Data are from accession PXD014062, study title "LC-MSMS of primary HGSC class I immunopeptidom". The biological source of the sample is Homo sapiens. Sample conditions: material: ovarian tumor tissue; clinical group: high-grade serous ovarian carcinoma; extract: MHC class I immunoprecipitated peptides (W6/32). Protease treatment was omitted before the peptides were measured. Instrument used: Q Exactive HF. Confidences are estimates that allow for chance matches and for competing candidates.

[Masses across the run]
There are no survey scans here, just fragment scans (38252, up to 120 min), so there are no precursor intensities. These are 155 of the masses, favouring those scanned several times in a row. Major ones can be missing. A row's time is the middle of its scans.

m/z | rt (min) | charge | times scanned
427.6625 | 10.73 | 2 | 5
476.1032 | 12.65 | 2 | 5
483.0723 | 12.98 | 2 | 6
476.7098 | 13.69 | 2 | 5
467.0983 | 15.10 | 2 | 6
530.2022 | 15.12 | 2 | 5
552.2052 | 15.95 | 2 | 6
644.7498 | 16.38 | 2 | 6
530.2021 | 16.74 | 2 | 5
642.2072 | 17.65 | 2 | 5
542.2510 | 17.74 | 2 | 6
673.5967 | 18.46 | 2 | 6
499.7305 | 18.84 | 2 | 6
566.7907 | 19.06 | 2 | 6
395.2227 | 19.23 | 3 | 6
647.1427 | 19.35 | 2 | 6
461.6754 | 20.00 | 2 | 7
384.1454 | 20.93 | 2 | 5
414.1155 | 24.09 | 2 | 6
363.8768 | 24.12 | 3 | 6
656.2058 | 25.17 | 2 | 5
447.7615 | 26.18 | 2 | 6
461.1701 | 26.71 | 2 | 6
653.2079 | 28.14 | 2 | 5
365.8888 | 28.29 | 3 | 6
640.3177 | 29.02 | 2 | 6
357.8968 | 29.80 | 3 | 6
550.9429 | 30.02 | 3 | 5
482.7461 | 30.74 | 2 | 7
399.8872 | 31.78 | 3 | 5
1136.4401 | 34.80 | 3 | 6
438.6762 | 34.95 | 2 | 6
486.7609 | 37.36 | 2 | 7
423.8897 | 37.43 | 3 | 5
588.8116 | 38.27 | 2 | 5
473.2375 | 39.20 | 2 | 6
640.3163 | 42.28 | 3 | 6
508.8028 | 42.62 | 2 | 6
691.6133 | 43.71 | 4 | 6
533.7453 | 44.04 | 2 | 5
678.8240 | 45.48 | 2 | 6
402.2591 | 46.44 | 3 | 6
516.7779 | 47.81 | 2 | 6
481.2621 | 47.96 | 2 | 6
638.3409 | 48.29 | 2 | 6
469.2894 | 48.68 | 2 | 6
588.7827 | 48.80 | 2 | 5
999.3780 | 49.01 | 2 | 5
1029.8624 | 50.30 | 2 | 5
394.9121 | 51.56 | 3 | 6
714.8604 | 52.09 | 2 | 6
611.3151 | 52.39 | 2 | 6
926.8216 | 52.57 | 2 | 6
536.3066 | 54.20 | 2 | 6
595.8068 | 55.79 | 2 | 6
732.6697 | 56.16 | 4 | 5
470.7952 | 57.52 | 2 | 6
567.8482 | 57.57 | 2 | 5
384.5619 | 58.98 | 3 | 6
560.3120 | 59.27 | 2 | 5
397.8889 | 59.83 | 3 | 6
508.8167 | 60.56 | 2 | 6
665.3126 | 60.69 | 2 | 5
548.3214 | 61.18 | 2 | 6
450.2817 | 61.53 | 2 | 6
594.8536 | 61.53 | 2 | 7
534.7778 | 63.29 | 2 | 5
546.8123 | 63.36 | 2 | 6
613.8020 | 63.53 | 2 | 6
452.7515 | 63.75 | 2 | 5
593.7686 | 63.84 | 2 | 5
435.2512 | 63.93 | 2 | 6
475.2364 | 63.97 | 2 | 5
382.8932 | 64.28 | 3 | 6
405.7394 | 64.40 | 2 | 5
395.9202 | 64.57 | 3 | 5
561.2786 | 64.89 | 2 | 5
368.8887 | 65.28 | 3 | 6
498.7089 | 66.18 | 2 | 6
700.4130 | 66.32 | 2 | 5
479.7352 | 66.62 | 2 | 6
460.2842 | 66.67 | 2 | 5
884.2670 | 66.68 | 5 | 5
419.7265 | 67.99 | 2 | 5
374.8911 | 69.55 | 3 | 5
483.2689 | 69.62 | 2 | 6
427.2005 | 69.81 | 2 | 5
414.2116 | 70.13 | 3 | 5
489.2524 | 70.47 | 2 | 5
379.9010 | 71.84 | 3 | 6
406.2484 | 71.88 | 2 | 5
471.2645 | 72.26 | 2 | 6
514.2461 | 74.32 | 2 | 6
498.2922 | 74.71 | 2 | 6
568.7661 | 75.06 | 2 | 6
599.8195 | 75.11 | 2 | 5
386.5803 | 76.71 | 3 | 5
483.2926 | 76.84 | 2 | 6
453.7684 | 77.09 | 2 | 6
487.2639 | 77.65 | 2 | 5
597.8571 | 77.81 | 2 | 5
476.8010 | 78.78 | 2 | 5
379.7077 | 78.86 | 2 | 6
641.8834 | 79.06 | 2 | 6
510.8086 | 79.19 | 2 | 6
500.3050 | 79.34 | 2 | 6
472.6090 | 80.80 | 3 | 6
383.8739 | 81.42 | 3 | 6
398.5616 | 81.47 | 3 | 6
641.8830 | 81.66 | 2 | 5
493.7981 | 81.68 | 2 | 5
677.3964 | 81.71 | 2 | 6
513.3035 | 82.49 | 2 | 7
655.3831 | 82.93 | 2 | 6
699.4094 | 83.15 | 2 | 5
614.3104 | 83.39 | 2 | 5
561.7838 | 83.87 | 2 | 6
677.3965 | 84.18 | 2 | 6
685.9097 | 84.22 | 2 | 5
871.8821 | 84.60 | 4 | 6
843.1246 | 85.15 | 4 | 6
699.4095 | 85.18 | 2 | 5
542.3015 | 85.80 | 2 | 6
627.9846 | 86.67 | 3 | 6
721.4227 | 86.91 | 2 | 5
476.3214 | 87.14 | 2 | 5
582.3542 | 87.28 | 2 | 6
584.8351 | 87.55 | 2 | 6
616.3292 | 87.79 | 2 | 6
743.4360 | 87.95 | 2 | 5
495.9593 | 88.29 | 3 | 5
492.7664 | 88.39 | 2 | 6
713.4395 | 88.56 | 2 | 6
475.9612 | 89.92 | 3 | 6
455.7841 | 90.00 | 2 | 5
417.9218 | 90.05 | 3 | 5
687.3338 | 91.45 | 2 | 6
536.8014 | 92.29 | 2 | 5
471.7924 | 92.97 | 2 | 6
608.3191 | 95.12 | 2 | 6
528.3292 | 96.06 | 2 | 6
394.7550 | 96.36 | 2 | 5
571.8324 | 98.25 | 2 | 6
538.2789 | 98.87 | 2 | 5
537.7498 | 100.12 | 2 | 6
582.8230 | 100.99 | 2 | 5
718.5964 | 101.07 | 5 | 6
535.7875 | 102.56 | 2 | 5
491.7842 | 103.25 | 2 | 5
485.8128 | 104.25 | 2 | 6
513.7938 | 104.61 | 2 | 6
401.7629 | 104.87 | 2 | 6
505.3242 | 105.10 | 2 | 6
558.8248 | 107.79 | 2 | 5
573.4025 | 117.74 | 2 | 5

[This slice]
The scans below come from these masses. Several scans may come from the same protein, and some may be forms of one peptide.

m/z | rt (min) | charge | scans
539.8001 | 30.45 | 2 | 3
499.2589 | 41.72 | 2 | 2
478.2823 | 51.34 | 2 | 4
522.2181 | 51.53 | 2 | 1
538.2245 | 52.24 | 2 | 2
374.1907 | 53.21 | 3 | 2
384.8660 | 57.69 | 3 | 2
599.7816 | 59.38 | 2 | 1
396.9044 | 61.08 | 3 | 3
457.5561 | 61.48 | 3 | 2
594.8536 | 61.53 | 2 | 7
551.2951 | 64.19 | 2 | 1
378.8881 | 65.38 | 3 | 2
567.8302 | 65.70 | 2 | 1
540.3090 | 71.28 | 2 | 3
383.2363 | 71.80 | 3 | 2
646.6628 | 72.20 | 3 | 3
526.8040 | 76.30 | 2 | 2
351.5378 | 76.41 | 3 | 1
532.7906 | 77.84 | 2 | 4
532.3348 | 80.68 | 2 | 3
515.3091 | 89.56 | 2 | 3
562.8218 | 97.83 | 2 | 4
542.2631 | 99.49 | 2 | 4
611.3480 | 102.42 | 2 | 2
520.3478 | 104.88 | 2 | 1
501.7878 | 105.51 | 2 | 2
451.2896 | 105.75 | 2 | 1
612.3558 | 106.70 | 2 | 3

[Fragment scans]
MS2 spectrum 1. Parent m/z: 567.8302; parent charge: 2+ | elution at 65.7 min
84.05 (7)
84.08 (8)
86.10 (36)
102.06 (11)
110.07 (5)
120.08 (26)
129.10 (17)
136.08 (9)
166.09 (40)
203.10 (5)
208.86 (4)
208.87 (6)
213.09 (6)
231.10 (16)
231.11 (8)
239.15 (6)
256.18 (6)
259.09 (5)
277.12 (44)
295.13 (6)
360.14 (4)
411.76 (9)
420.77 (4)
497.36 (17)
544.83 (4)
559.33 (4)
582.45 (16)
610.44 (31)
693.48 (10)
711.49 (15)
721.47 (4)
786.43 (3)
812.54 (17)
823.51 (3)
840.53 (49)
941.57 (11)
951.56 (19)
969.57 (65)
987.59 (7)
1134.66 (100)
Top candidate: VRKLITEEF
Match probability: 0.99
From: Necdin (NDN, Q99608)
Identified fragments:
  84.05 imm. E-H2O
  84.08 imm. K-NH3
  86.10 imm. L/I
  102.06 imm. E
  120.08 imm. F
  166.09 y1
  203.10 int. TE-CO
  213.09 int. TE-H2O
  231.10 int. TE
  239.15 b2-NH3
  256.18 b2
  259.09 int. EE
  277.12 y2-H2O
  295.13 y2
  360.14 int. TEE
  411.76 b7-H2O^2+
  420.77 b7^2+
  497.36 b4
  582.45 a5
  610.44 b5
  693.48 b6-H2O
  711.49 b6
  812.54 a7
  823.51 b7-NH3
  840.53 b7
  941.57 a8
  951.56 b8-H2O
  969.57 b8
  1134.66 prec

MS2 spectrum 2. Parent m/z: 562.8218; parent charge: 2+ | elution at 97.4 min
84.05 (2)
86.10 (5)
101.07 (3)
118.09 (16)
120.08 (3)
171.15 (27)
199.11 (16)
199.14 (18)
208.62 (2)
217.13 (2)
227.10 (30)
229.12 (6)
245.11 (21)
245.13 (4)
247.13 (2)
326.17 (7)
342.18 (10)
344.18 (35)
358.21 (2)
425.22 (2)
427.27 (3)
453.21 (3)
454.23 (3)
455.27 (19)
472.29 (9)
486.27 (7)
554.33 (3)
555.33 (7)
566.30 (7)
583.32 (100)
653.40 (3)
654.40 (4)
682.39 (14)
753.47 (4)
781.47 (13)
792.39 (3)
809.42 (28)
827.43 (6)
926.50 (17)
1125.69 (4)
Top candidate: VVPPFLQPEV
Match probability: 0.99
From: Beta-casein (CSN2, P02666, Bos taurus), a common contaminant
Identified fragments:
  84.05 imm. E-H2O
  86.10 imm. L/I
  101.07 imm. Q
  118.09 y1
  120.08 imm. F
  171.15 a2
  199.14 b2
  229.12 y2-H2O
  247.13 y2
  326.17 y3-H2O
  342.18 int. PPF
  344.18 y3
  358.21 int. PFL
  454.23 y4-H2O
  455.27 int. PPFL
  486.27 int. PFLQ
  583.32 int. PPFLQ
  653.40 b6
  753.47 a7
  781.47 b7
  926.50 y8

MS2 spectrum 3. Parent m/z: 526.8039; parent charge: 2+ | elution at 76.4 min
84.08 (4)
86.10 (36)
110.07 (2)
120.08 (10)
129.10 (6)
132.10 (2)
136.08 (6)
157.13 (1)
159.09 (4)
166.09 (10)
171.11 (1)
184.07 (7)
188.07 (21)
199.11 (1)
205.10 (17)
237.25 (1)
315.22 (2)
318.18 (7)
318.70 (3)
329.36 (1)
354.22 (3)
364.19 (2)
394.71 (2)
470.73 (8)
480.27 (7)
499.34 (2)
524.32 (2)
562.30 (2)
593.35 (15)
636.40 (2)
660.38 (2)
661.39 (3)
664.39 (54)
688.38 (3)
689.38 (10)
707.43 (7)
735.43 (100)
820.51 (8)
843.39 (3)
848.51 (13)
Top candidate: VRSHLAALW
Match probability: 0.98
From: Basigin (BSG, P35613)
Identified fragments:
  86.10 imm. L/I
  110.07 imm. H
  159.09 imm. W
  205.10 y1
  318.18 y2
  480.27 b4
  593.35 b5
  636.40 a6
  664.39 b6
  707.43 a7
  735.43 b7
  820.51 a8
  848.51 b8

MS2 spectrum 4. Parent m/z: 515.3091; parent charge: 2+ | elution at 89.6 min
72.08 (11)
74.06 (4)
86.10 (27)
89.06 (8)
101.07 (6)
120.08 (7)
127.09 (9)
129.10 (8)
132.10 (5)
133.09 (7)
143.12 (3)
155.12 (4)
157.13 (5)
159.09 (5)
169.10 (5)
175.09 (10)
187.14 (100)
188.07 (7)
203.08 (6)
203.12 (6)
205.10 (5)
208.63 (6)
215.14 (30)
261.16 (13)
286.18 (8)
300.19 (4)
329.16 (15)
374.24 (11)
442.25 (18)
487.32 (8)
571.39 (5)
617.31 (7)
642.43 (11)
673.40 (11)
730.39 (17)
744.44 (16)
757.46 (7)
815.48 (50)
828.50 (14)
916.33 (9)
Top candidate: TLAAWLINK
Match probability: 0.99
From: Intraflagellar transport protein 57 homolog (IFT57, Q9NWB7)
Identified fragments:
  74.06 a1
  86.10 imm. L/I
  129.10 y1-H2O
  159.09 imm. W
  187.14 a2
  215.14 b2
  261.16 y2
  286.18 b3
  329.16 int. AAW
  374.24 y3
  442.25 int. LAAW
  487.32 y4
  673.40 y5
  744.44 y6
  815.48 y7

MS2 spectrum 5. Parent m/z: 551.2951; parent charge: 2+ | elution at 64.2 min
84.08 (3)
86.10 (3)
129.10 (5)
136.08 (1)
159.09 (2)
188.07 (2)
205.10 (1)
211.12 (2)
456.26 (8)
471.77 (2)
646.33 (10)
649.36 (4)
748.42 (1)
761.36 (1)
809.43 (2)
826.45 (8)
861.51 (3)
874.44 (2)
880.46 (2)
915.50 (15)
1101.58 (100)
Top candidate: ARLDVRDAW
Match probability: 0.99
From: Cyclin-dependent kinase inhibitor 2A (CDKN2A, P42771) (or a close relative)
Identified fragments:
  86.10 imm. L/I
  159.09 imm. W
  205.10 y1
  211.12 b2-NH3
  456.26 b4
  646.33 y5
  761.36 y6
  809.43 b7-NH3
  826.45 b7
  874.44 y7
  880.46 b8-NH3
  1101.58 prec

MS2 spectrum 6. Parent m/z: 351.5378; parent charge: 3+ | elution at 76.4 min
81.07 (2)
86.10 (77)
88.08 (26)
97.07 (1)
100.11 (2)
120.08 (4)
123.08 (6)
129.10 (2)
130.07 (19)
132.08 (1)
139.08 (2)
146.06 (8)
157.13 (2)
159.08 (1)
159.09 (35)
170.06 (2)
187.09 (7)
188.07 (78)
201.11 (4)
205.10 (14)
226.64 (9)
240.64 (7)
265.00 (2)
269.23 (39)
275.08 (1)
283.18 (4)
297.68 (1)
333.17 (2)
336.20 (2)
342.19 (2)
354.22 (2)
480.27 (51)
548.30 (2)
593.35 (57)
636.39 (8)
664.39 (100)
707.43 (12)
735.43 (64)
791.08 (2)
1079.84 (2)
The same neutral mass as scan 3, in a different charge state and at about the same time. Shared peaks include scan 3's b4, b5, b6, b7 and y1.
Top candidate: VRSHLAALW
Match probability: 0.99
From: Basigin (BSG, P35613)
Identified fragments:
  86.10 imm. L/I
  120.08 b2-NH3^2+
  159.09 imm. W
  187.09 y1-H2O
  205.10 y1
  240.64 b4^2+
  480.27 b4
  593.35 b5
  636.39 a6
  664.39 b6
  707.43 a7
  735.43 b7

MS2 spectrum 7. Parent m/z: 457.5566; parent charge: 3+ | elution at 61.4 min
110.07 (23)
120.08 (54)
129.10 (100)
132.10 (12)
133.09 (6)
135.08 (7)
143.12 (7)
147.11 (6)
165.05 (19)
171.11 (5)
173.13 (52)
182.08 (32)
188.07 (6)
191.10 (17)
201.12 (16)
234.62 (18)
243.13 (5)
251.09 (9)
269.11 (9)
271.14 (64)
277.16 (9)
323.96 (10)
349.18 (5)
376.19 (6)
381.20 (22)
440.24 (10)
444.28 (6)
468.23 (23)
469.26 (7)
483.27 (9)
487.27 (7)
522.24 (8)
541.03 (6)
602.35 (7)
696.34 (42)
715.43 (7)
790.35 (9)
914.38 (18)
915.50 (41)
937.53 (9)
Top candidate: SRHSLDMKFSY
Match probability: 0.99
From: Hypoxia-inducible factor 1-alpha (HIF1A, Q16665)
Identified fragments:
  110.07 imm. H
  120.08 imm. F
  182.08 y1
  191.10 b3^2+
  234.62 b4^2+
  269.11 y2
  381.20 b3
  440.24 a4
  468.23 b4
  522.24 int. DMKF
  696.34 b6
  790.35 y6

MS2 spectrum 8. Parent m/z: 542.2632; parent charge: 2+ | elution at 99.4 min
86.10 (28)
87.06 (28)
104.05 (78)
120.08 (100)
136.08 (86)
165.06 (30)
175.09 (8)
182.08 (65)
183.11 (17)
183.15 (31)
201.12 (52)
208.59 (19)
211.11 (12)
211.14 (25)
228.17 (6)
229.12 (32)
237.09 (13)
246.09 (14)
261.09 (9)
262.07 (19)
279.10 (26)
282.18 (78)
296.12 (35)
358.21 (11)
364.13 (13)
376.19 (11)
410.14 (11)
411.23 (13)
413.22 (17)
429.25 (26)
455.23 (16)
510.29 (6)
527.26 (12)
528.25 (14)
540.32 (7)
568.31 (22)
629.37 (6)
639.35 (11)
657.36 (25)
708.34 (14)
Top candidate: EVFPLAMNY
Match probability: 0.99
From: G1/S-specific cyclin-D1 (CCND1, P24385) (or a close relative)
Identified fragments:
  86.10 imm. L/I
  87.06 imm. N
  104.05 imm. M
  120.08 imm. F
  136.08 imm. Y
  182.08 y1
  183.15 int. PL-CO
  201.12 a2
  211.11 b2-H2O
  211.14 int. PL
  229.12 b2
  246.09 int. MN
  279.10 y2-NH3
  282.18 int. PLA
  296.12 y2
  358.21 int. FPL
  376.19 b3
  410.14 y3-NH3
  413.22 int. PLAM
  429.25 int. FPLA
  455.23 b4-H2O
  527.26 int. PLAMN
  568.31 b5-H2O
  629.37 a6
  639.35 b6-H2O
  657.36 b6
  708.34 y6

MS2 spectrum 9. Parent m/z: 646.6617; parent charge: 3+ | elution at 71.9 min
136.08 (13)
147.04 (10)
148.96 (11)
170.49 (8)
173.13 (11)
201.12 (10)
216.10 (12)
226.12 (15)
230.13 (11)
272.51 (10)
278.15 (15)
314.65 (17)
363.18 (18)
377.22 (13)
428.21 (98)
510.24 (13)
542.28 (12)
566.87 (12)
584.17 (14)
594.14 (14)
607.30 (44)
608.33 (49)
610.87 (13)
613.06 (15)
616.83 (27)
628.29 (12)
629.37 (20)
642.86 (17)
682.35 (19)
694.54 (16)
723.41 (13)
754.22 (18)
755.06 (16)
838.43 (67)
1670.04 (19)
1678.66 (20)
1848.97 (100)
Top candidate: HQPHQPLPPTVMFPPQS
Match probability: 0.90
From: Beta-casein (CSN2, P02666, Bos taurus), a common contaminant
Identified fragments:
  216.10 y2-H2O
  314.65 b5^2+
  363.18 b3
  428.21 y4
  608.33 b11-NH3^2+
  616.83 b11^2+
  628.29 b5
  682.35 b12^2+
  838.43 b7

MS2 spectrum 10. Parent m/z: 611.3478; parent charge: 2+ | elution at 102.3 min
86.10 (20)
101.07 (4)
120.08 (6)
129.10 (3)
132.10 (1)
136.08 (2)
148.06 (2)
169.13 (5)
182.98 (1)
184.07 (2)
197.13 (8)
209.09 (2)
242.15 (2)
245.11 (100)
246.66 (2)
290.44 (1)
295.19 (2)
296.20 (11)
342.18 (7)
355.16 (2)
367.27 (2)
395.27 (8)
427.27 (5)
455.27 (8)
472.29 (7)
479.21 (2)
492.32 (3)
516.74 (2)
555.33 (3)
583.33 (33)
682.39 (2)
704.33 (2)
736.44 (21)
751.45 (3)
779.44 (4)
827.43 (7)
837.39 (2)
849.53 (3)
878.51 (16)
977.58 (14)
Top candidate: PVVVPPFLQPE
Match probability: 0.99
From: Beta-casein (CSN2, P02666, Bos taurus), a common contaminant
Identified fragments:
  86.10 imm. L/I
  101.07 imm. Q
  120.08 imm. F
  148.06 y1
  169.13 a2
  197.13 b2
  242.15 int. LQ
  245.11 y2
  296.20 b3
  342.18 int. PPF
  355.16 y3-H2O
  367.27 a4
  395.27 b4
  455.27 int. PPFL
  492.32 b5
  583.33 int. PPFLQ
  736.44 b7
  827.43 y7
  849.53 b8
  977.58 b9

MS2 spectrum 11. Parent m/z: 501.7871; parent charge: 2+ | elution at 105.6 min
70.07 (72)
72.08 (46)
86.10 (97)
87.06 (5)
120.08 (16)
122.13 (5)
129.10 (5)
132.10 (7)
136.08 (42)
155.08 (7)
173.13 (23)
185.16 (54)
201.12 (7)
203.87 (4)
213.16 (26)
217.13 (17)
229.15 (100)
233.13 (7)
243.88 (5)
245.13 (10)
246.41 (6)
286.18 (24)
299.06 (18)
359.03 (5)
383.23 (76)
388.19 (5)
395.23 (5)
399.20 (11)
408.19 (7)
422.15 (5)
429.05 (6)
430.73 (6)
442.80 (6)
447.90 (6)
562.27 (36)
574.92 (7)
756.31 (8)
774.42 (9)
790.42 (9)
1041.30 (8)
Top candidate: LVYPFPGPI
Match probability: 0.99
From: Beta-casein (CSN2, P02666, Bos taurus), a common contaminant
Identified fragments:
  70.07 imm. P
  72.08 imm. V
  86.10 imm. L/I
  120.08 imm. F
  132.10 y1
  136.08 imm. Y
  155.08 int. PG
  185.16 a2
  213.16 b2
  217.13 int. PF-CO
  229.15 y2
  245.13 int. PF
  286.18 y3
  383.23 y4
  399.20 int. PFPG
  408.19 int. YPF
  774.42 b7
  790.42 y7

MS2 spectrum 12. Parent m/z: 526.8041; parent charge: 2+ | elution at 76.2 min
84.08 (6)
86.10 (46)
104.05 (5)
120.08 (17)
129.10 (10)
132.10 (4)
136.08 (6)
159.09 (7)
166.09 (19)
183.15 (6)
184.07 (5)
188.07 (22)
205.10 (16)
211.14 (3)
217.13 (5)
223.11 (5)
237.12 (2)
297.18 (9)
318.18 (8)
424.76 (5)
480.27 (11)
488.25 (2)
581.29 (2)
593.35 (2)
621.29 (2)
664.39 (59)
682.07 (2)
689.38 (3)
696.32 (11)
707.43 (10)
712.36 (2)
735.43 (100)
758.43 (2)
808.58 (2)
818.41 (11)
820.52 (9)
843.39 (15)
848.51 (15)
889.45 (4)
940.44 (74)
Same precursor as scan 3 and at about the same time. Recurring here: that scan's b4, b5, b6, b7, b8, y1 and y2.
Top candidate: VRSHLAALW
Match probability: 0.99
From: Basigin (BSG, P35613)
Identified fragments:
  86.10 imm. L/I
  159.09 imm. W
  205.10 y1
  297.18 b5^2+
  318.18 y2
  424.76 b8^2+
  480.27 b4
  593.35 b5
  664.39 b6
  707.43 a7
  735.43 b7
  820.52 a8
  848.51 b8

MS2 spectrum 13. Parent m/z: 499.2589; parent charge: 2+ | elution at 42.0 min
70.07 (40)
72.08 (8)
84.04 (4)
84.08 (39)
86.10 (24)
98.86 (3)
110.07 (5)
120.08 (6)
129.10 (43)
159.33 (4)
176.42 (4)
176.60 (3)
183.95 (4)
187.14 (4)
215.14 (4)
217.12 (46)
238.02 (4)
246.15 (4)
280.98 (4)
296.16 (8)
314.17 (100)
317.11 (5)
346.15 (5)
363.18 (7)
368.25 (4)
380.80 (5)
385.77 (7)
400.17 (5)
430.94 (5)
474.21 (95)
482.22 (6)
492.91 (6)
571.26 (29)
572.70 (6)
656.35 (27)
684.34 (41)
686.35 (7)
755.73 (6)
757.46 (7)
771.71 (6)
Top candidate: [Gln->pyro-Glu]-QPHQPLPPT
Match probability: 0.99
From: Beta-casein (CSN2, P02666, Bos taurus), a common contaminant
Identified fragments:
  70.07 imm. P
  84.04 a1
  86.10 imm. L/I
  110.07 imm. H
  217.12 y2
  296.16 y3-H2O
  314.17 y3
  346.15 b3
  363.18 int. PHQ
  474.21 b4
  571.26 b5
  656.35 a6
  684.34 b6

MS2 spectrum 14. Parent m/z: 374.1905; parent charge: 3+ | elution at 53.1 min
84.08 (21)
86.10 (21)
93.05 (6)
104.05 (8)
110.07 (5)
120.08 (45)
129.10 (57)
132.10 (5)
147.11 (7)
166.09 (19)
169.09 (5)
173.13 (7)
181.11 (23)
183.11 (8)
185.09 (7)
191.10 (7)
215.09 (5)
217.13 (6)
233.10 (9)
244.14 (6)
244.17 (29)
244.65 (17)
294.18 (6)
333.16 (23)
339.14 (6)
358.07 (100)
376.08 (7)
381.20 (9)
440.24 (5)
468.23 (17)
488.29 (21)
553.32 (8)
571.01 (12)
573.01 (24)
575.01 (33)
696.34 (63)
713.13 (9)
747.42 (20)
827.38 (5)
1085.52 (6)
Relative to scan 7, the neutral mass is about 250.10 Da lighter. The peaks in common include that scan's b3, b3^2+, b4 and b6.
Top candidate: SRHSLDMKF
Match probability: 0.99
From: Hypoxia-inducible factor 1-alpha (HIF1A, Q16665) (or a close relative)
Identified fragments:
  84.08 imm. K-NH3
  86.10 imm. L/I
  104.05 imm. M
  110.07 imm. H
  120.08 imm. F
  166.09 y1
  191.10 b3^2+
  244.14 b2
  294.18 y2
  381.20 b3
  440.24 a4
  468.23 b4
  696.34 b6
  827.38 b7

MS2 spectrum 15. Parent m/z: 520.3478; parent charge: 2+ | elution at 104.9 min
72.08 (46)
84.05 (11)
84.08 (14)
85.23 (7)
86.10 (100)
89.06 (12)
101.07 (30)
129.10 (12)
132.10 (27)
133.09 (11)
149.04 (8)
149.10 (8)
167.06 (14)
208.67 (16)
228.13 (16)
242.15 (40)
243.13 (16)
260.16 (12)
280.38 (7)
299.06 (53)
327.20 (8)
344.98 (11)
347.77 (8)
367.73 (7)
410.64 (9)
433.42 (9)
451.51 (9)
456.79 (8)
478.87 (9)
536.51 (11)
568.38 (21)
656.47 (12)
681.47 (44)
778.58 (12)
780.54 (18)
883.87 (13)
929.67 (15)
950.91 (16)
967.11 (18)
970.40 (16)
Top candidate: KLVNILVQL
Match probability: 0.90
From: Dual E2 ubiquitin-conjugating enzyme/E3 ubiquitin-protein ligase BIRC6 (BIRC6, Q9NR09)
Identified fragments:
  72.08 imm. V
  84.05 imm. Q-NH3
  84.08 imm. K-NH3
  86.10 imm. L/I
  101.07 imm. Q
  132.10 y1
  242.15 y2-H2O
  243.13 y2-NH3
  260.16 y2
  327.20 int. LVN
  568.38 b5
  681.47 b6
  780.54 b7

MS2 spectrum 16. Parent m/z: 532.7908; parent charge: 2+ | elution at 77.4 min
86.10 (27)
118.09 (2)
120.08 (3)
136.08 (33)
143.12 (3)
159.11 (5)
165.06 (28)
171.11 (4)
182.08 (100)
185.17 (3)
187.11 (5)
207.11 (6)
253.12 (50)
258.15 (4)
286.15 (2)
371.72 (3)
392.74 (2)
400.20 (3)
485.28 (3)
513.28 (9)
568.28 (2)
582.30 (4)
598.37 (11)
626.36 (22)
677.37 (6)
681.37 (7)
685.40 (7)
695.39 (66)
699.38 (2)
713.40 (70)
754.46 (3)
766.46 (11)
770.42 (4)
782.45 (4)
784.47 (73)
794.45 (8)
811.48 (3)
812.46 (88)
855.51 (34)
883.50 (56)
Top candidate: ERNLLSVAY
Match probability: 0.99
From: 14-3-3 protein gamma (YWHAG, P61981) (or a close relative)
Identified fragments:
  86.10 imm. L/I
  136.08 imm. Y
  143.12 int. VA-CO
  159.11 int. SV-CO
  171.11 int. VA
  182.08 y1
  187.11 int. SV
  253.12 y2
  258.15 int. SVA
  286.15 b2
  400.20 b3
  485.28 a4
  513.28 b4
  598.37 a5
  626.36 b5
  685.40 a6
  695.39 b6-H2O
  713.40 b6
  784.47 a7
  794.45 b7-H2O
  812.46 b7
  855.51 a8
  883.50 b8

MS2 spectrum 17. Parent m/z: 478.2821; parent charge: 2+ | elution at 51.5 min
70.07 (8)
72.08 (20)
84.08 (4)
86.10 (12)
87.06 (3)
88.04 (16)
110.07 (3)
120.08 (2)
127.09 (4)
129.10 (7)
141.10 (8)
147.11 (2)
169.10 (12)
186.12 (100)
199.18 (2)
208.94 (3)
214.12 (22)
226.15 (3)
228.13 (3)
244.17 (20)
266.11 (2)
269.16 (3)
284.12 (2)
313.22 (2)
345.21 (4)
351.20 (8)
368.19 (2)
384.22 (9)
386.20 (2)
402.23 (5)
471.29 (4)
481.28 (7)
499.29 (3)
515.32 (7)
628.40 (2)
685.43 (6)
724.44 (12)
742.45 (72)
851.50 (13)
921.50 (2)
Top candidate: NVGGLIGTPK
Match probability: 0.99
From: Protein phosphatase EYA2 (EYA2, O00167)
Identified fragments:
  70.07 imm. P
  72.08 imm. V
  84.08 imm. K-NH3
  86.10 imm. L/I
  87.06 a1
  129.10 y1-H2O
  147.11 y1
  186.12 a2
  214.12 b2
  226.15 y2-H2O
  228.13 int. GGL
  244.17 y2
  345.21 y3
  384.22 y4-H2O
  402.23 y4
  515.32 y5
  628.40 y6
  685.43 y7
  724.44 y8-H2O
  742.45 y8

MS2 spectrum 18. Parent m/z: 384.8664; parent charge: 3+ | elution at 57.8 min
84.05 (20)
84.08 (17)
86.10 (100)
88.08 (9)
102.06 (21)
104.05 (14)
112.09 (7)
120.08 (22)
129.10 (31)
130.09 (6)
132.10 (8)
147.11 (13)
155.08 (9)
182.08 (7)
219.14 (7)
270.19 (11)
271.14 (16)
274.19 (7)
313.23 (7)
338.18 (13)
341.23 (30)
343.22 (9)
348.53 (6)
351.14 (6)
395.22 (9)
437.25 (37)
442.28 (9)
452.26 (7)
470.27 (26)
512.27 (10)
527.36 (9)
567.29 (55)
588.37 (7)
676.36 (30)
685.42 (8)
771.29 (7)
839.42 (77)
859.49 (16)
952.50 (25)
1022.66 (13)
Top candidate: EAIRDMVRY
Match probability: 0.99
From: N-lysine methyltransferase SMYD2 (SMYD2, Q9NRG4)
Identified fragments:
  84.05 imm. E-H2O
  86.10 imm. L/I
  102.06 a1
  104.05 imm. M
  112.09 imm. R-NH3
  182.08 y1
  270.19 int. IR
  338.18 y2
  341.23 int. AIR
  437.25 y3
  442.28 a4
  452.26 b4-H2O
  470.27 b4
  512.27 y8^2+
  567.29 b5-H2O
  839.42 y6
  952.50 y7

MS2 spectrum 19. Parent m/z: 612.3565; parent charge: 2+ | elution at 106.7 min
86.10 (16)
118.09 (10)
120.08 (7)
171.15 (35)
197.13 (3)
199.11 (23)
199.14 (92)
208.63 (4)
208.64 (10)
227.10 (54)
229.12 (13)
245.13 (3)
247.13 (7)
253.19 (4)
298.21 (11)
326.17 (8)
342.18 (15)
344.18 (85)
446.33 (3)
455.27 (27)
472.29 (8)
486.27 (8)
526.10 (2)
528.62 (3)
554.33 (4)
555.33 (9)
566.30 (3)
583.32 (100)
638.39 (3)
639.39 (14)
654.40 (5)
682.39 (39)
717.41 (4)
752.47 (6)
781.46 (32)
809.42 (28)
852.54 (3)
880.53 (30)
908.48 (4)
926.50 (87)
Compared with scan 2, the neutral mass is about 99.07 Da heavier. Recurring here: scan 2's b2, y1, y2, y3 and y8. Moved by the same mass: that scan's b6 to 752.47 (b7 here), b7 to 880.53 (b8 here).
Top candidate: VVVPPFLQPEV
Match probability: 0.99
From: Beta-casein (CSN2, P02666, Bos taurus), a common contaminant
Identified fragments:
  86.10 imm. L/I
  118.09 y1
  120.08 imm. F
  171.15 a2
  197.13 int. VP
  199.11 int. PE-CO
  199.14 b2
  227.10 int. PE
  229.12 y2-H2O
  245.13 int. PF
  247.13 y2
  298.21 b3
  326.17 y3-H2O
  342.18 int. PPF
  344.18 y3
  455.27 int. PPFL
  486.27 int. PFLQ
  583.32 int. PPFLQ
  639.39 b6
  752.47 b7
  852.54 a8
  880.53 b8
  908.48 y8-H2O
  926.50 y8

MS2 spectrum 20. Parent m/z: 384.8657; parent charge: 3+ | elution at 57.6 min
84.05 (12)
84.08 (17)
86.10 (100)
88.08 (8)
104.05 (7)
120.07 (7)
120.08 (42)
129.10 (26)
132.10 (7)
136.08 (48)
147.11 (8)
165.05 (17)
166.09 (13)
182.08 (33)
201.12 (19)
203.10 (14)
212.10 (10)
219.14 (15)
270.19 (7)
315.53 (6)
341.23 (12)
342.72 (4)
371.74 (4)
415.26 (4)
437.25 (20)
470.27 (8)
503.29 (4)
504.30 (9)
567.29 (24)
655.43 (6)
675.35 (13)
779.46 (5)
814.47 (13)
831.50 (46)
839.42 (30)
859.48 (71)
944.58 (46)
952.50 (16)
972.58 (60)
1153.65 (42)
The same precursor as scan 18 and at about the same time. Recurring here: that scan's b4, y1, y3, y6 and y7.
Top candidate: EAIRDMVRY
Match probability: 0.99
From: N-lysine methyltransferase SMYD2 (SMYD2, Q9NRG4)
Identified fragments:
  84.05 imm. E-H2O
  86.10 imm. L/I
  104.05 imm. M
  136.08 imm. Y
  182.08 y1
  341.23 int. AIR
  437.25 y3
  470.27 b4
  567.29 b5-H2O
  839.42 y6
  952.50 y7

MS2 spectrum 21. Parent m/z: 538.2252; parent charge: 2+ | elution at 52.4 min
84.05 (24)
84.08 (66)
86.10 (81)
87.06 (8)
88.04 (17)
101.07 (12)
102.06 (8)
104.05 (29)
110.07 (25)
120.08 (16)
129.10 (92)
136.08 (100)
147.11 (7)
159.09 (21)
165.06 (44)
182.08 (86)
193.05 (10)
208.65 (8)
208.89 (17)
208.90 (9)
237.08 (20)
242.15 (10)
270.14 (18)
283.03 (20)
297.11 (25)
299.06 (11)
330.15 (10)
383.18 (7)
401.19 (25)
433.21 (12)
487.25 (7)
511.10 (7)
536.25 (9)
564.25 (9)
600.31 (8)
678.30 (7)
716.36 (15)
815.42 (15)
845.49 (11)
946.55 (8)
Top candidate: MPTAYNTDY
Match probability: 0.99
From: Myocyte-specific enhancer factor 2D (MEF2D, Q14814) (or a close relative)
Identified fragments:
  87.06 imm. N
  88.04 imm. D
  104.05 imm. M
  136.08 imm. Y
  182.08 y1
  270.14 int. PTA
  297.11 y2
  330.15 b3
  383.18 b4-H2O
  401.19 b4
  433.21 int. PTAY
  536.25 a5
  564.25 b5
  678.30 b6

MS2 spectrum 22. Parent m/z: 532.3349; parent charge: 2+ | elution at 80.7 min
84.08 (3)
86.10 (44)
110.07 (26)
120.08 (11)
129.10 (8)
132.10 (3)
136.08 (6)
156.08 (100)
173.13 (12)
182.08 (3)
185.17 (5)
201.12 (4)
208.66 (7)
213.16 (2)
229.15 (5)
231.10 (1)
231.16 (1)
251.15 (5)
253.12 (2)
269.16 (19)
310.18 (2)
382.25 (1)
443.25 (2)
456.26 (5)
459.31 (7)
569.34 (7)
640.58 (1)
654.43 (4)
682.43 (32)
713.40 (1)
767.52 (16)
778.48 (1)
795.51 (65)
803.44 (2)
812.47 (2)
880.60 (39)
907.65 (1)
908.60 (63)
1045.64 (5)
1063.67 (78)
Top candidate: RVAELLLLH
Match probability: 0.99
From: Cyclin-dependent kinase inhibitor 2A (CDKN2A, P42771) (or a close relative)
Identified fragments:
  86.10 imm. L/I
  110.07 imm. H
  156.08 y1
  251.15 y2-H2O
  269.16 y2
  382.25 y3
  456.26 b4
  569.34 b5
  654.43 a6
  682.43 b6
  767.52 a7
  778.48 b7-NH3
  795.51 b7
  880.60 a8
  908.60 b8
  1063.67 prec

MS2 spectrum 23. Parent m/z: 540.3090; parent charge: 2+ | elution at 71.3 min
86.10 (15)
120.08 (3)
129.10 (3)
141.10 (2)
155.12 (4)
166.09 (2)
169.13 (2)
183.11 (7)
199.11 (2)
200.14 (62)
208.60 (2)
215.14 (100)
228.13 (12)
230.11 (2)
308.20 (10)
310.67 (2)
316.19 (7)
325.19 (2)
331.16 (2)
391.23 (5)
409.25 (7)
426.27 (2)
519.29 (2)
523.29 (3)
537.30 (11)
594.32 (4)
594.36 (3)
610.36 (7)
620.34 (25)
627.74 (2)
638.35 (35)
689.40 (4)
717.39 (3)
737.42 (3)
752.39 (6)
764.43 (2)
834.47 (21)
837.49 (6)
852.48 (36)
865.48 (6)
Top candidate: NIPPLTQTPV
Match probability: 0.90
From: Beta-casein (CSN2, P02666, Bos taurus), a common contaminant
Identified fragments:
  86.10 imm. L/I
  199.11 int. TP
  200.14 a2
  215.14 y2
  228.13 b2
  230.11 int. TQ
  308.20 int. IPP
  316.19 y3
  325.19 b3
  331.16 int. TQT
  409.25 int. PPLT
  537.30 int. PPLTQ
  638.35 int. PPLTQT
  737.42 y7-H2O
  764.43 b7
  834.47 y8-H2O
  837.49 a8
  852.48 y8
  865.48 b8

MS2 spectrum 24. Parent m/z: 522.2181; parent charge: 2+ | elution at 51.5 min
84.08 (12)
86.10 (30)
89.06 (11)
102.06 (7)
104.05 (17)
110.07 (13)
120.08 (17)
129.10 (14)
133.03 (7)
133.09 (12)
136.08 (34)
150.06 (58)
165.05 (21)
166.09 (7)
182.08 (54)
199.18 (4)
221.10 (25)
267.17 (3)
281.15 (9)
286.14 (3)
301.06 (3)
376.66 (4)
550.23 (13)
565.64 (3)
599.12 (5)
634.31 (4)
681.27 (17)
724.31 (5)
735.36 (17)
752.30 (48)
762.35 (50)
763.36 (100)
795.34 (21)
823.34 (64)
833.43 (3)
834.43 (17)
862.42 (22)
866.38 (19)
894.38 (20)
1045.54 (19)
Top candidate: RYDDMAAAM
Match probability: 0.99
From: 14-3-3 protein gamma (YWHAG, P61981) (or a close relative)
Identified fragments:
  104.05 imm. M
  136.08 imm. Y
  150.06 y1
  221.10 y2
  376.66 b6^2+
  550.23 b4
  681.27 b5
  724.31 a6
  752.30 b6
  795.34 a7
  823.34 b7
  866.38 a8
  894.38 b8

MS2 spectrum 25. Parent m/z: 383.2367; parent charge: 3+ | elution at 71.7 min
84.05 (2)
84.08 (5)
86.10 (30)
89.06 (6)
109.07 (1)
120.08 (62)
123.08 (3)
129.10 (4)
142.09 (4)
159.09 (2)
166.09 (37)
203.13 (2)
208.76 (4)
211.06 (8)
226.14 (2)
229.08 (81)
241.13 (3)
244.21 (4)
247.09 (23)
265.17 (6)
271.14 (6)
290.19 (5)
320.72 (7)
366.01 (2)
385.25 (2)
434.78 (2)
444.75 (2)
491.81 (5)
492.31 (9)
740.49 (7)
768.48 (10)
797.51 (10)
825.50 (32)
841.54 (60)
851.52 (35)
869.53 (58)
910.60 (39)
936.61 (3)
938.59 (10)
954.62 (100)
Top candidate: TRILRQTLF
Match probability: 0.99
From: Proteasome subunit beta type-10 (PSMB10, P40306)
Identified fragments:
  84.05 imm. Q-NH3
  86.10 imm. L/I
  120.08 imm. F
  166.09 y1
  241.13 b2-NH3
  320.72 b5^2+
  491.81 b8^2+
  740.49 a6
  768.48 b6
  841.54 a7
  851.52 b7-H2O
  869.53 b7

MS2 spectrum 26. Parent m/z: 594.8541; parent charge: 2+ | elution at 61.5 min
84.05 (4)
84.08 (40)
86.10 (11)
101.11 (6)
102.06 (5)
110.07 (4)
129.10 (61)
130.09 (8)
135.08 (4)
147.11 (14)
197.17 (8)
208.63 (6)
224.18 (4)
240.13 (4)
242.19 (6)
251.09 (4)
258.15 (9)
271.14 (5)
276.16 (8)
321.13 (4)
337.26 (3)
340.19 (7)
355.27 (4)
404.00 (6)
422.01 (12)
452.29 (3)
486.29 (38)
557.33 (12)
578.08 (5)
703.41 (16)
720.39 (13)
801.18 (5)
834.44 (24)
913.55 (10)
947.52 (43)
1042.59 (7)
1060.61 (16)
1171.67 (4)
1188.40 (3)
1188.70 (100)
Top candidate: KLLNYAPLEK
Match probability: 0.99
From: DNA-directed RNA polymerases I, II, and III subunit RPABC5 (POLR2L, P62875)
Identified fragments:
  84.05 imm. E-H2O
  84.08 imm. K-NH3
  86.10 imm. L/I
  101.11 a1
  102.06 imm. E
  129.10 y1-H2O
  130.09 y1-NH3
  147.11 y1
  224.18 b2-H2O
  242.19 b2
  258.15 y2-H2O
  276.16 y2
  337.26 b3-H2O
  340.19 int. PLE
  355.27 b3
  452.29 b4-NH3
  486.29 y4
  557.33 y5
  703.41 b6
  720.39 y6
  834.44 y7
  913.55 b8
  947.52 y8
  1042.59 b9
  1060.61 y9
  1188.70 prec

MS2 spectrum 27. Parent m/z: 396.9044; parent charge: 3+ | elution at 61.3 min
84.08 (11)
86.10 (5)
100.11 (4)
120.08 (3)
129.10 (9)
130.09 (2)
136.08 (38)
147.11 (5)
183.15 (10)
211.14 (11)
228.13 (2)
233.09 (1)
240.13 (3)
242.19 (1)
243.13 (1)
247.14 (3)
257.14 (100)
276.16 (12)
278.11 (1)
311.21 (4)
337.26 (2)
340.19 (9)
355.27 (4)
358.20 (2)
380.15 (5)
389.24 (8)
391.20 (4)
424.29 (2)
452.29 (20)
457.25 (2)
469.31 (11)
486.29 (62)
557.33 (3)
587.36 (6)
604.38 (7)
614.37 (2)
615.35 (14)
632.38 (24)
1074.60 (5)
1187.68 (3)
The same neutral mass as scan 26, at another charge and at about the same time. Recurring here: that scan's b2, b3, y1, y2, y4 and y5.
Top candidate: KLLNYAPLEK
Match probability: 0.99
From: DNA-directed RNA polymerases I, II, and III subunit RPABC5 (POLR2L, P62875)
Identified fragments:
  84.08 imm. K-NH3
  86.10 imm. L/I
  129.10 y1-H2O
  130.09 y1-NH3
  136.08 imm. Y
  147.11 y1
  183.15 int. PL-CO
  211.14 int. PL
  228.13 int. LN
  242.19 b2
  243.13 int. LE
  276.16 y2
  278.11 int. NY
  337.26 b3-H2O
  340.19 int. PLE
  355.27 b3
  389.24 y3
  391.20 int. LNY
  452.29 b4-NH3
  469.31 b4
  486.29 y4
  557.33 y5
  604.38 a5
  614.37 b5-H2O
  615.35 b5-NH3
  632.38 b5

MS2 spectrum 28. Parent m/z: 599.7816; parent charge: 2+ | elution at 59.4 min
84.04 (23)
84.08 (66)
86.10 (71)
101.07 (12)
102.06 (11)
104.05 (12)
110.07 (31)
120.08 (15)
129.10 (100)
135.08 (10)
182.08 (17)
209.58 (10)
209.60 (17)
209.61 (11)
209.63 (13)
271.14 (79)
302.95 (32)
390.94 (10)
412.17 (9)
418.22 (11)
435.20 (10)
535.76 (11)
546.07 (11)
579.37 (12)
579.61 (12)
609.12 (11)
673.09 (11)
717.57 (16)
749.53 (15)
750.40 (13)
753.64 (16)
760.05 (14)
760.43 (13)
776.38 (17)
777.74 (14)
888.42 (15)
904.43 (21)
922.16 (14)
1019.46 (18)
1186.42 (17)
Top candidate: unassigned

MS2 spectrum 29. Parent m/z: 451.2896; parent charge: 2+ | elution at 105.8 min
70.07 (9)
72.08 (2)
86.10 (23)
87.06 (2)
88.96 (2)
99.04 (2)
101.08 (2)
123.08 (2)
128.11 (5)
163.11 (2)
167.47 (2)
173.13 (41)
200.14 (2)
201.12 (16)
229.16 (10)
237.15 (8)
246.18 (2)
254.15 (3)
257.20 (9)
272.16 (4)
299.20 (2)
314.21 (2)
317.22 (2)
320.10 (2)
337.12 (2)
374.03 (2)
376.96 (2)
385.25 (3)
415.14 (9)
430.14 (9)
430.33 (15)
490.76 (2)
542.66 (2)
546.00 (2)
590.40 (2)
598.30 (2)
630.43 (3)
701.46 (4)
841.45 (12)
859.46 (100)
Top candidate: SLASLLAKV
Match probability: 0.95
From: Dual E2 ubiquitin-conjugating enzyme/E3 ubiquitin-protein ligase BIRC6 (BIRC6, Q9NR09)
Identified fragments:
  72.08 imm. V
  86.10 imm. L/I
  173.13 a2
  201.12 b2
  229.16 y2-NH3
  246.18 y2
  254.15 b3-H2O
  272.16 b3
  314.21 int. SLL
  317.22 y3
  385.25 int. LASL
  630.43 y6
  701.46 y7

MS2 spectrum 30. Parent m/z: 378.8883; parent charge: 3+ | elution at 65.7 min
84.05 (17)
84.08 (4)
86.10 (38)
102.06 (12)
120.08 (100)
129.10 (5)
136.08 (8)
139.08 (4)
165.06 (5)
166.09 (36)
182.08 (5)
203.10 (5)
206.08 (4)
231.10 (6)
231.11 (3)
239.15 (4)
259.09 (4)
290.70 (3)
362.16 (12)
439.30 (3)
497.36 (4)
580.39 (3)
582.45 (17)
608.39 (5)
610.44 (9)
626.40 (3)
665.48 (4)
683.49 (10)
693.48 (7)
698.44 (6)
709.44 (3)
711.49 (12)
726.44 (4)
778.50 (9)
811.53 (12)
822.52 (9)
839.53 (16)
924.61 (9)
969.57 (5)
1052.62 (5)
The same neutral mass as scan 1, at another charge and at about the same time. Shared peaks include that scan's b4, b5, b6, b8 and y1.
Top candidate: VRKLITEEF
Match probability: 0.99
From: Necdin (NDN, Q99608)
Identified fragments:
  84.05 imm. E-H2O
  84.08 imm. K-NH3
  86.10 imm. L/I
  102.06 imm. E
  120.08 imm. F
  166.09 y1
  203.10 int. TE-CO
  231.10 int. TE
  239.15 b2-NH3
  259.09 int. EE
  497.36 b4
  582.45 a5
  610.44 b5
  683.49 a6
  693.48 b6-H2O
  711.49 b6
  822.52 b7-H2O
  969.57 b8

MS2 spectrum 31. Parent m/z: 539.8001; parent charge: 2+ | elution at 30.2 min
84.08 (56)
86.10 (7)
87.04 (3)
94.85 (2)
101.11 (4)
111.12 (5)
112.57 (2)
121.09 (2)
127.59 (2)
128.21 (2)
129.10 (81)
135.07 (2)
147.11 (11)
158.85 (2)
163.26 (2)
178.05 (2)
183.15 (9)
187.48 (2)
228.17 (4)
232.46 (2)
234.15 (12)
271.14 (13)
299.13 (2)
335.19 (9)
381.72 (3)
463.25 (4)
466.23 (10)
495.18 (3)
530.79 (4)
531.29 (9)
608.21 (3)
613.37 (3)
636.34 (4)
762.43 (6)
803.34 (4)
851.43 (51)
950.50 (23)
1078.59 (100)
Top candidate: KVNTGLMTSK
Match probability: 0.99
From: CAP-Gly domain-containing linker protein 4 (CLIP4, Q8N3C7)
Identified fragments:
  84.08 imm. K-NH3
  86.10 imm. L/I
  101.11 a1
  129.10 y1-H2O
  147.11 y1
  228.17 b2
  234.15 y2
  335.19 y3
  466.23 y4
  530.79 prec-H2O^2+
  531.29 prec-NH3^2+
  613.37 b6
  636.34 y6
  851.43 y8
  950.50 y9
  1078.59 prec

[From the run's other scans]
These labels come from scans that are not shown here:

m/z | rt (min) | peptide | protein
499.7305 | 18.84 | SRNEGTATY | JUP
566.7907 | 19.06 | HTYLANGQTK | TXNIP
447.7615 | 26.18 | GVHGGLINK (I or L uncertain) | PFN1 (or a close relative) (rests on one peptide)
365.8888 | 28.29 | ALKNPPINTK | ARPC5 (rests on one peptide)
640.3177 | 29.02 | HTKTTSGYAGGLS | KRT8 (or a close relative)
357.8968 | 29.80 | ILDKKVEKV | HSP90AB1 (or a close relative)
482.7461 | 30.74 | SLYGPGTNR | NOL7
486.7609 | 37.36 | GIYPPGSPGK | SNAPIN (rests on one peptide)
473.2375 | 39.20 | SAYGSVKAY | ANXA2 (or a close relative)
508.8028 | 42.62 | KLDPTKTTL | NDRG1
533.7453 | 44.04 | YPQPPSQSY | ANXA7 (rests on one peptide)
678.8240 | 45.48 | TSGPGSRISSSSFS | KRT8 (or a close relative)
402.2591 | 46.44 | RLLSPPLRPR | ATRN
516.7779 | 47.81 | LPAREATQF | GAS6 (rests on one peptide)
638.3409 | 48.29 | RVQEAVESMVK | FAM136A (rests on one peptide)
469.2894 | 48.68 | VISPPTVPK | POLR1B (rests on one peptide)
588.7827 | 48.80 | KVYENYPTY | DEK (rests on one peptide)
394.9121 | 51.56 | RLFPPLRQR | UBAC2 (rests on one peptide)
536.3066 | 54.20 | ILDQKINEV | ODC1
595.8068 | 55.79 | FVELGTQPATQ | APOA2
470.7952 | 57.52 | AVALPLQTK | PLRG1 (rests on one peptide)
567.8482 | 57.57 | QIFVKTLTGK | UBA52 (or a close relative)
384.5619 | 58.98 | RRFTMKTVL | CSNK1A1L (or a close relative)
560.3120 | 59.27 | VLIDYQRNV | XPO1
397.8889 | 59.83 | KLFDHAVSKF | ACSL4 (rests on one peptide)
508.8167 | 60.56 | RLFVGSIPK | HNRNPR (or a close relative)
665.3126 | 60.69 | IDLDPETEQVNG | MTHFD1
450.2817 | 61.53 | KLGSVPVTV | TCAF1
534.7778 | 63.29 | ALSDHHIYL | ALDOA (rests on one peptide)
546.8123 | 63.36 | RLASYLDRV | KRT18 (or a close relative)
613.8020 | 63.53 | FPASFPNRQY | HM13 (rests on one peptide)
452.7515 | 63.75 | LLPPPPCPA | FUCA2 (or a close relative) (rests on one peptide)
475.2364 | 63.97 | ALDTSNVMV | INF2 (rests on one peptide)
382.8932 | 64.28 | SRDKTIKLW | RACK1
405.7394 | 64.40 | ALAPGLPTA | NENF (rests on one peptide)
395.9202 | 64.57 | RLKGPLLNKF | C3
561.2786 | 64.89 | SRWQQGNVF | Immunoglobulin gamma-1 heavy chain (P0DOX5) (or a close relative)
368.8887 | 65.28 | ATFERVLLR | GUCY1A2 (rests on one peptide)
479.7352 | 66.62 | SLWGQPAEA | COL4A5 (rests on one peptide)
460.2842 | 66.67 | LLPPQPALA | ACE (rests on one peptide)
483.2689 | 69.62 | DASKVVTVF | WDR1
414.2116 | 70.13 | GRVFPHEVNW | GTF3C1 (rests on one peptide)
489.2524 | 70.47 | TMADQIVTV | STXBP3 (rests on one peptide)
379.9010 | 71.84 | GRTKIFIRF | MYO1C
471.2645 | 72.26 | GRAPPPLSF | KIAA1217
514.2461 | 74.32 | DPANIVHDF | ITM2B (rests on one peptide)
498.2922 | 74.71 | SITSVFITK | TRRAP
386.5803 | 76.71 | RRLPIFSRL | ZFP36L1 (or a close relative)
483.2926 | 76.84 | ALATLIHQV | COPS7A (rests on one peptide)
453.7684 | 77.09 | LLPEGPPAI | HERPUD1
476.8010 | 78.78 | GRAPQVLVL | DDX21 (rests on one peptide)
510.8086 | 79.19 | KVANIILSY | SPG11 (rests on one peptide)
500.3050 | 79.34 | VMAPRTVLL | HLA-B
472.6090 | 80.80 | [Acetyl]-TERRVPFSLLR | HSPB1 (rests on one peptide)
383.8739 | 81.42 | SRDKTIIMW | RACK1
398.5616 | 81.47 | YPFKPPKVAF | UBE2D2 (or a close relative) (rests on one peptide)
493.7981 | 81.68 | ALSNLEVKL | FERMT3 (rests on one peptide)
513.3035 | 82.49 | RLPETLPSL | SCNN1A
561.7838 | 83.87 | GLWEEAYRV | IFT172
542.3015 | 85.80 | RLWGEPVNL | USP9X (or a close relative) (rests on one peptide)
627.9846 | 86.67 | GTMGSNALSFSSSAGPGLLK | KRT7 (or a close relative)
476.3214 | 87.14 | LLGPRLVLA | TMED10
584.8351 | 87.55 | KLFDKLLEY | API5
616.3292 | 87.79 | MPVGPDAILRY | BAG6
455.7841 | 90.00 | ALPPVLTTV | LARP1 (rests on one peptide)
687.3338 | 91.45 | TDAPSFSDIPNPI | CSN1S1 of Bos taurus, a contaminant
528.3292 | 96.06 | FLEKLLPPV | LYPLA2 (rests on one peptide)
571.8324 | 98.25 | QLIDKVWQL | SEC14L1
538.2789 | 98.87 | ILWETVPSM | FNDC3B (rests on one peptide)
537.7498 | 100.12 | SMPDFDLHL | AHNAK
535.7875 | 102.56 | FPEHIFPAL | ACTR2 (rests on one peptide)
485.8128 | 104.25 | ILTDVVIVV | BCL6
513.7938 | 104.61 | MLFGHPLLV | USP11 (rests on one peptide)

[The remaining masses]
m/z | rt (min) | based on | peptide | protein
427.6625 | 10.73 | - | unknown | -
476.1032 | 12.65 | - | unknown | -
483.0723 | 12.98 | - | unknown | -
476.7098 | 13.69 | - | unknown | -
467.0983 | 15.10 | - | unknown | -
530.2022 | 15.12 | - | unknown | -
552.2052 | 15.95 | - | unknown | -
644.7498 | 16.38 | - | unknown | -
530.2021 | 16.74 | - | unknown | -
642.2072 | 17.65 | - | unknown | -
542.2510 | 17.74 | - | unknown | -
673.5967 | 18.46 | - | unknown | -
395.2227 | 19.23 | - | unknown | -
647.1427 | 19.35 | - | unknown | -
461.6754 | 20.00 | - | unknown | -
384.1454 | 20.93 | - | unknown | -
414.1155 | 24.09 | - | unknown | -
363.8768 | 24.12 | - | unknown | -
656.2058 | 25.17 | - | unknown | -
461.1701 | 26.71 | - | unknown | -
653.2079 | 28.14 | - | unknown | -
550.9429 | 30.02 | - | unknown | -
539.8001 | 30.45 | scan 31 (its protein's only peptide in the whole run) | KVNTGLMTSK | CLIP4 (rests on one peptide)
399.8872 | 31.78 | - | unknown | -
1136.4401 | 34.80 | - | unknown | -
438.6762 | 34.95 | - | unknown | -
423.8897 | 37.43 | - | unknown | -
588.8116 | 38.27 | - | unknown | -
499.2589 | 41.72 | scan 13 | [Gln->pyro-Glu]-QPHQPLPPT | CSN2 of Bos taurus, a contaminant
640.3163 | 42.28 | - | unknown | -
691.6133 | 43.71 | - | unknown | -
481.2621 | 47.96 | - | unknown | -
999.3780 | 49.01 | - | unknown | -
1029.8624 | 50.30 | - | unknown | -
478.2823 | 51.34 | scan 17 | NVGGLIGTPK | EYA2
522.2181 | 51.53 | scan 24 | RYDDMAAAM | YWHAG (or a close relative)
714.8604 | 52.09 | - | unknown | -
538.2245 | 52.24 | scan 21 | MPTAYNTDY | MEF2D (or a close relative)
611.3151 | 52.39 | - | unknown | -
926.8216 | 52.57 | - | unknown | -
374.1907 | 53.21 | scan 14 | SRHSLDMKF | HIF1A (or a close relative)
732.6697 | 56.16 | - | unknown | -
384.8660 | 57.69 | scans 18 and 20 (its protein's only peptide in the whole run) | EAIRDMVRY | SMYD2 (rests on one peptide)
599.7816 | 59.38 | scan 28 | unknown | -
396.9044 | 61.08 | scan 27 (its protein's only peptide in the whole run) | KLLNYAPLEK | POLR2L (rests on one peptide)
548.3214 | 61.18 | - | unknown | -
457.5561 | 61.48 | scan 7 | SRHSLDMKFSY | HIF1A
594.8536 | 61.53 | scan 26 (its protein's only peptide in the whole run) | KLLNYAPLEK | POLR2L (rests on one peptide)
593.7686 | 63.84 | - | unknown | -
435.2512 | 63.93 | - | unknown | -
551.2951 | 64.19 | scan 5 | ARLDVRDAW | CDKN2A (or a close relative)
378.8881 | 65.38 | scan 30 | VRKLITEEF | NDN
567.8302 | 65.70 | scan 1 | VRKLITEEF | NDN
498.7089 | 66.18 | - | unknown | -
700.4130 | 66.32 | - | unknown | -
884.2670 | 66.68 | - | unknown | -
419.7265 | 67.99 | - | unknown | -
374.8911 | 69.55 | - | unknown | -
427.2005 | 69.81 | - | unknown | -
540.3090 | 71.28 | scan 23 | NIPPLTQTPV | CSN2 of Bos taurus, a contaminant
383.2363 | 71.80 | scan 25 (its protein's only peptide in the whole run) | TRILRQTLF | PSMB10 (rests on one peptide)
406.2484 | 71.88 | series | likely a PEG-type polymer or detergent, in a series 44.026 Da apart in neutral mass | -
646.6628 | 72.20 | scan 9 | HQPHQPLPPTVMFPPQS | CSN2 of Bos taurus, a contaminant
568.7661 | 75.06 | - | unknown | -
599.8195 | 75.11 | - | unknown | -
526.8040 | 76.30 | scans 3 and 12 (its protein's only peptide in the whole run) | VRSHLAALW | BSG (rests on one peptide)
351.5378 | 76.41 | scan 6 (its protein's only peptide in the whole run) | VRSHLAALW | BSG (rests on one peptide)
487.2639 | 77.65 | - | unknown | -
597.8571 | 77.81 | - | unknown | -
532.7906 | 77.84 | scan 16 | ERNLLSVAY | YWHAG (or a close relative)
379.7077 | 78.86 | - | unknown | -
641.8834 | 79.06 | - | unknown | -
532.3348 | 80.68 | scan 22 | RVAELLLLH | CDKN2A (or a close relative)
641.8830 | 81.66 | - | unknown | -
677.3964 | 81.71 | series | likely a PEG-type polymer or detergent, in a series 44.026 Da apart in neutral mass | -
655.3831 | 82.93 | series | likely a PEG-type polymer or detergent, in a series 44.026 Da apart in neutral mass | -
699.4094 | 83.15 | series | likely a PEG-type polymer or detergent, in a series 44.026 Da apart in neutral mass | -
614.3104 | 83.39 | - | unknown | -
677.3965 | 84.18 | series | likely a PEG-type polymer or detergent, in a series 44.026 Da apart in neutral mass | -
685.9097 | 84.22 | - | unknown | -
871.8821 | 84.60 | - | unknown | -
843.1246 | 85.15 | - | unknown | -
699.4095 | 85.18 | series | likely a PEG-type polymer or detergent, in a series 44.026 Da apart in neutral mass | -
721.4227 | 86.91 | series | likely a PEG-type polymer or detergent, in a series 44.026 Da apart in neutral mass | -
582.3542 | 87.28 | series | likely a PEG-type polymer or detergent, in a series 44.026 Da apart in neutral mass | -
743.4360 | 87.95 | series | likely a PEG-type polymer or detergent, in a series 44.026 Da apart in neutral mass | -
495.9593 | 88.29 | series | likely a PEG-type polymer or detergent, in a series 44.026 Da apart in neutral mass | -
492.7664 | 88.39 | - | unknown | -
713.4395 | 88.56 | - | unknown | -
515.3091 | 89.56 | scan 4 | TLAAWLINK | IFT57
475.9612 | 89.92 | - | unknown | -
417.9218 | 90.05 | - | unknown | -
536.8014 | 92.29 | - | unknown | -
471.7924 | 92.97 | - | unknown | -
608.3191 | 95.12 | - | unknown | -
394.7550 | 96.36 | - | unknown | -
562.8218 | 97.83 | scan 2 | VVPPFLQPEV | CSN2 of Bos taurus, a contaminant
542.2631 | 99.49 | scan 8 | EVFPLAMNY | CCND1 (or a close relative)
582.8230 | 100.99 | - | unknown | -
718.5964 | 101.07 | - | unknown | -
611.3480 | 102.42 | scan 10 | PVVVPPFLQPE | CSN2 of Bos taurus, a contaminant
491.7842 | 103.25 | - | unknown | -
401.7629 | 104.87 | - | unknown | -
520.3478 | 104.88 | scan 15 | KLVNILVQL | BIRC6
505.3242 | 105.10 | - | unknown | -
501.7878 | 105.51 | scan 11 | LVYPFPGPI | CSN2 of Bos taurus, a contaminant
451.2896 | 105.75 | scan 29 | SLASLLAKV | BIRC6
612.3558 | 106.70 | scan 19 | VVVPPFLQPEV | CSN2 of Bos taurus, a contaminant
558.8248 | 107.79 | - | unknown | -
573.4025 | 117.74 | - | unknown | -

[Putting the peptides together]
- Scans 2, 9, 10, 11, 13, 19 and 23: 7 peptides of Beta-casein (CSN2, P02666, Bos taurus), a common contaminant. These scans cover residues 73-81, 88-107 and 160-176 of its 224 residues.
- Scans 5 and 22: 2 peptides of Cyclin-dependent kinase inhibitor 2A (CDKN2A, P42771). These scans cover residues 58-66 and 102-110 of its 156 residues. Each could also come from a close relative.
- Scans 7 and 14: 2 peptides of Hypoxia-inducible factor 1-alpha (HIF1A, Q16665). These scans cover residues 244-254 of its 826 residues. 1 of the peptides could also come from a close relative.
- Scans 15 and 29: 2 peptides of Dual E2 ubiquitin-conjugating enzyme/E3 ubiquitin-protein ligase BIRC6 (BIRC6, Q9NR09). These scans cover residues 1258-1266 and 2924-2932 of its 4857 residues.
- Scans 16 and 24: 2 peptides of 14-3-3 protein gamma (YWHAG, P61981). These scans cover residues 19-27 and 41-49 of its 247 residues. Each could also come from a close relative.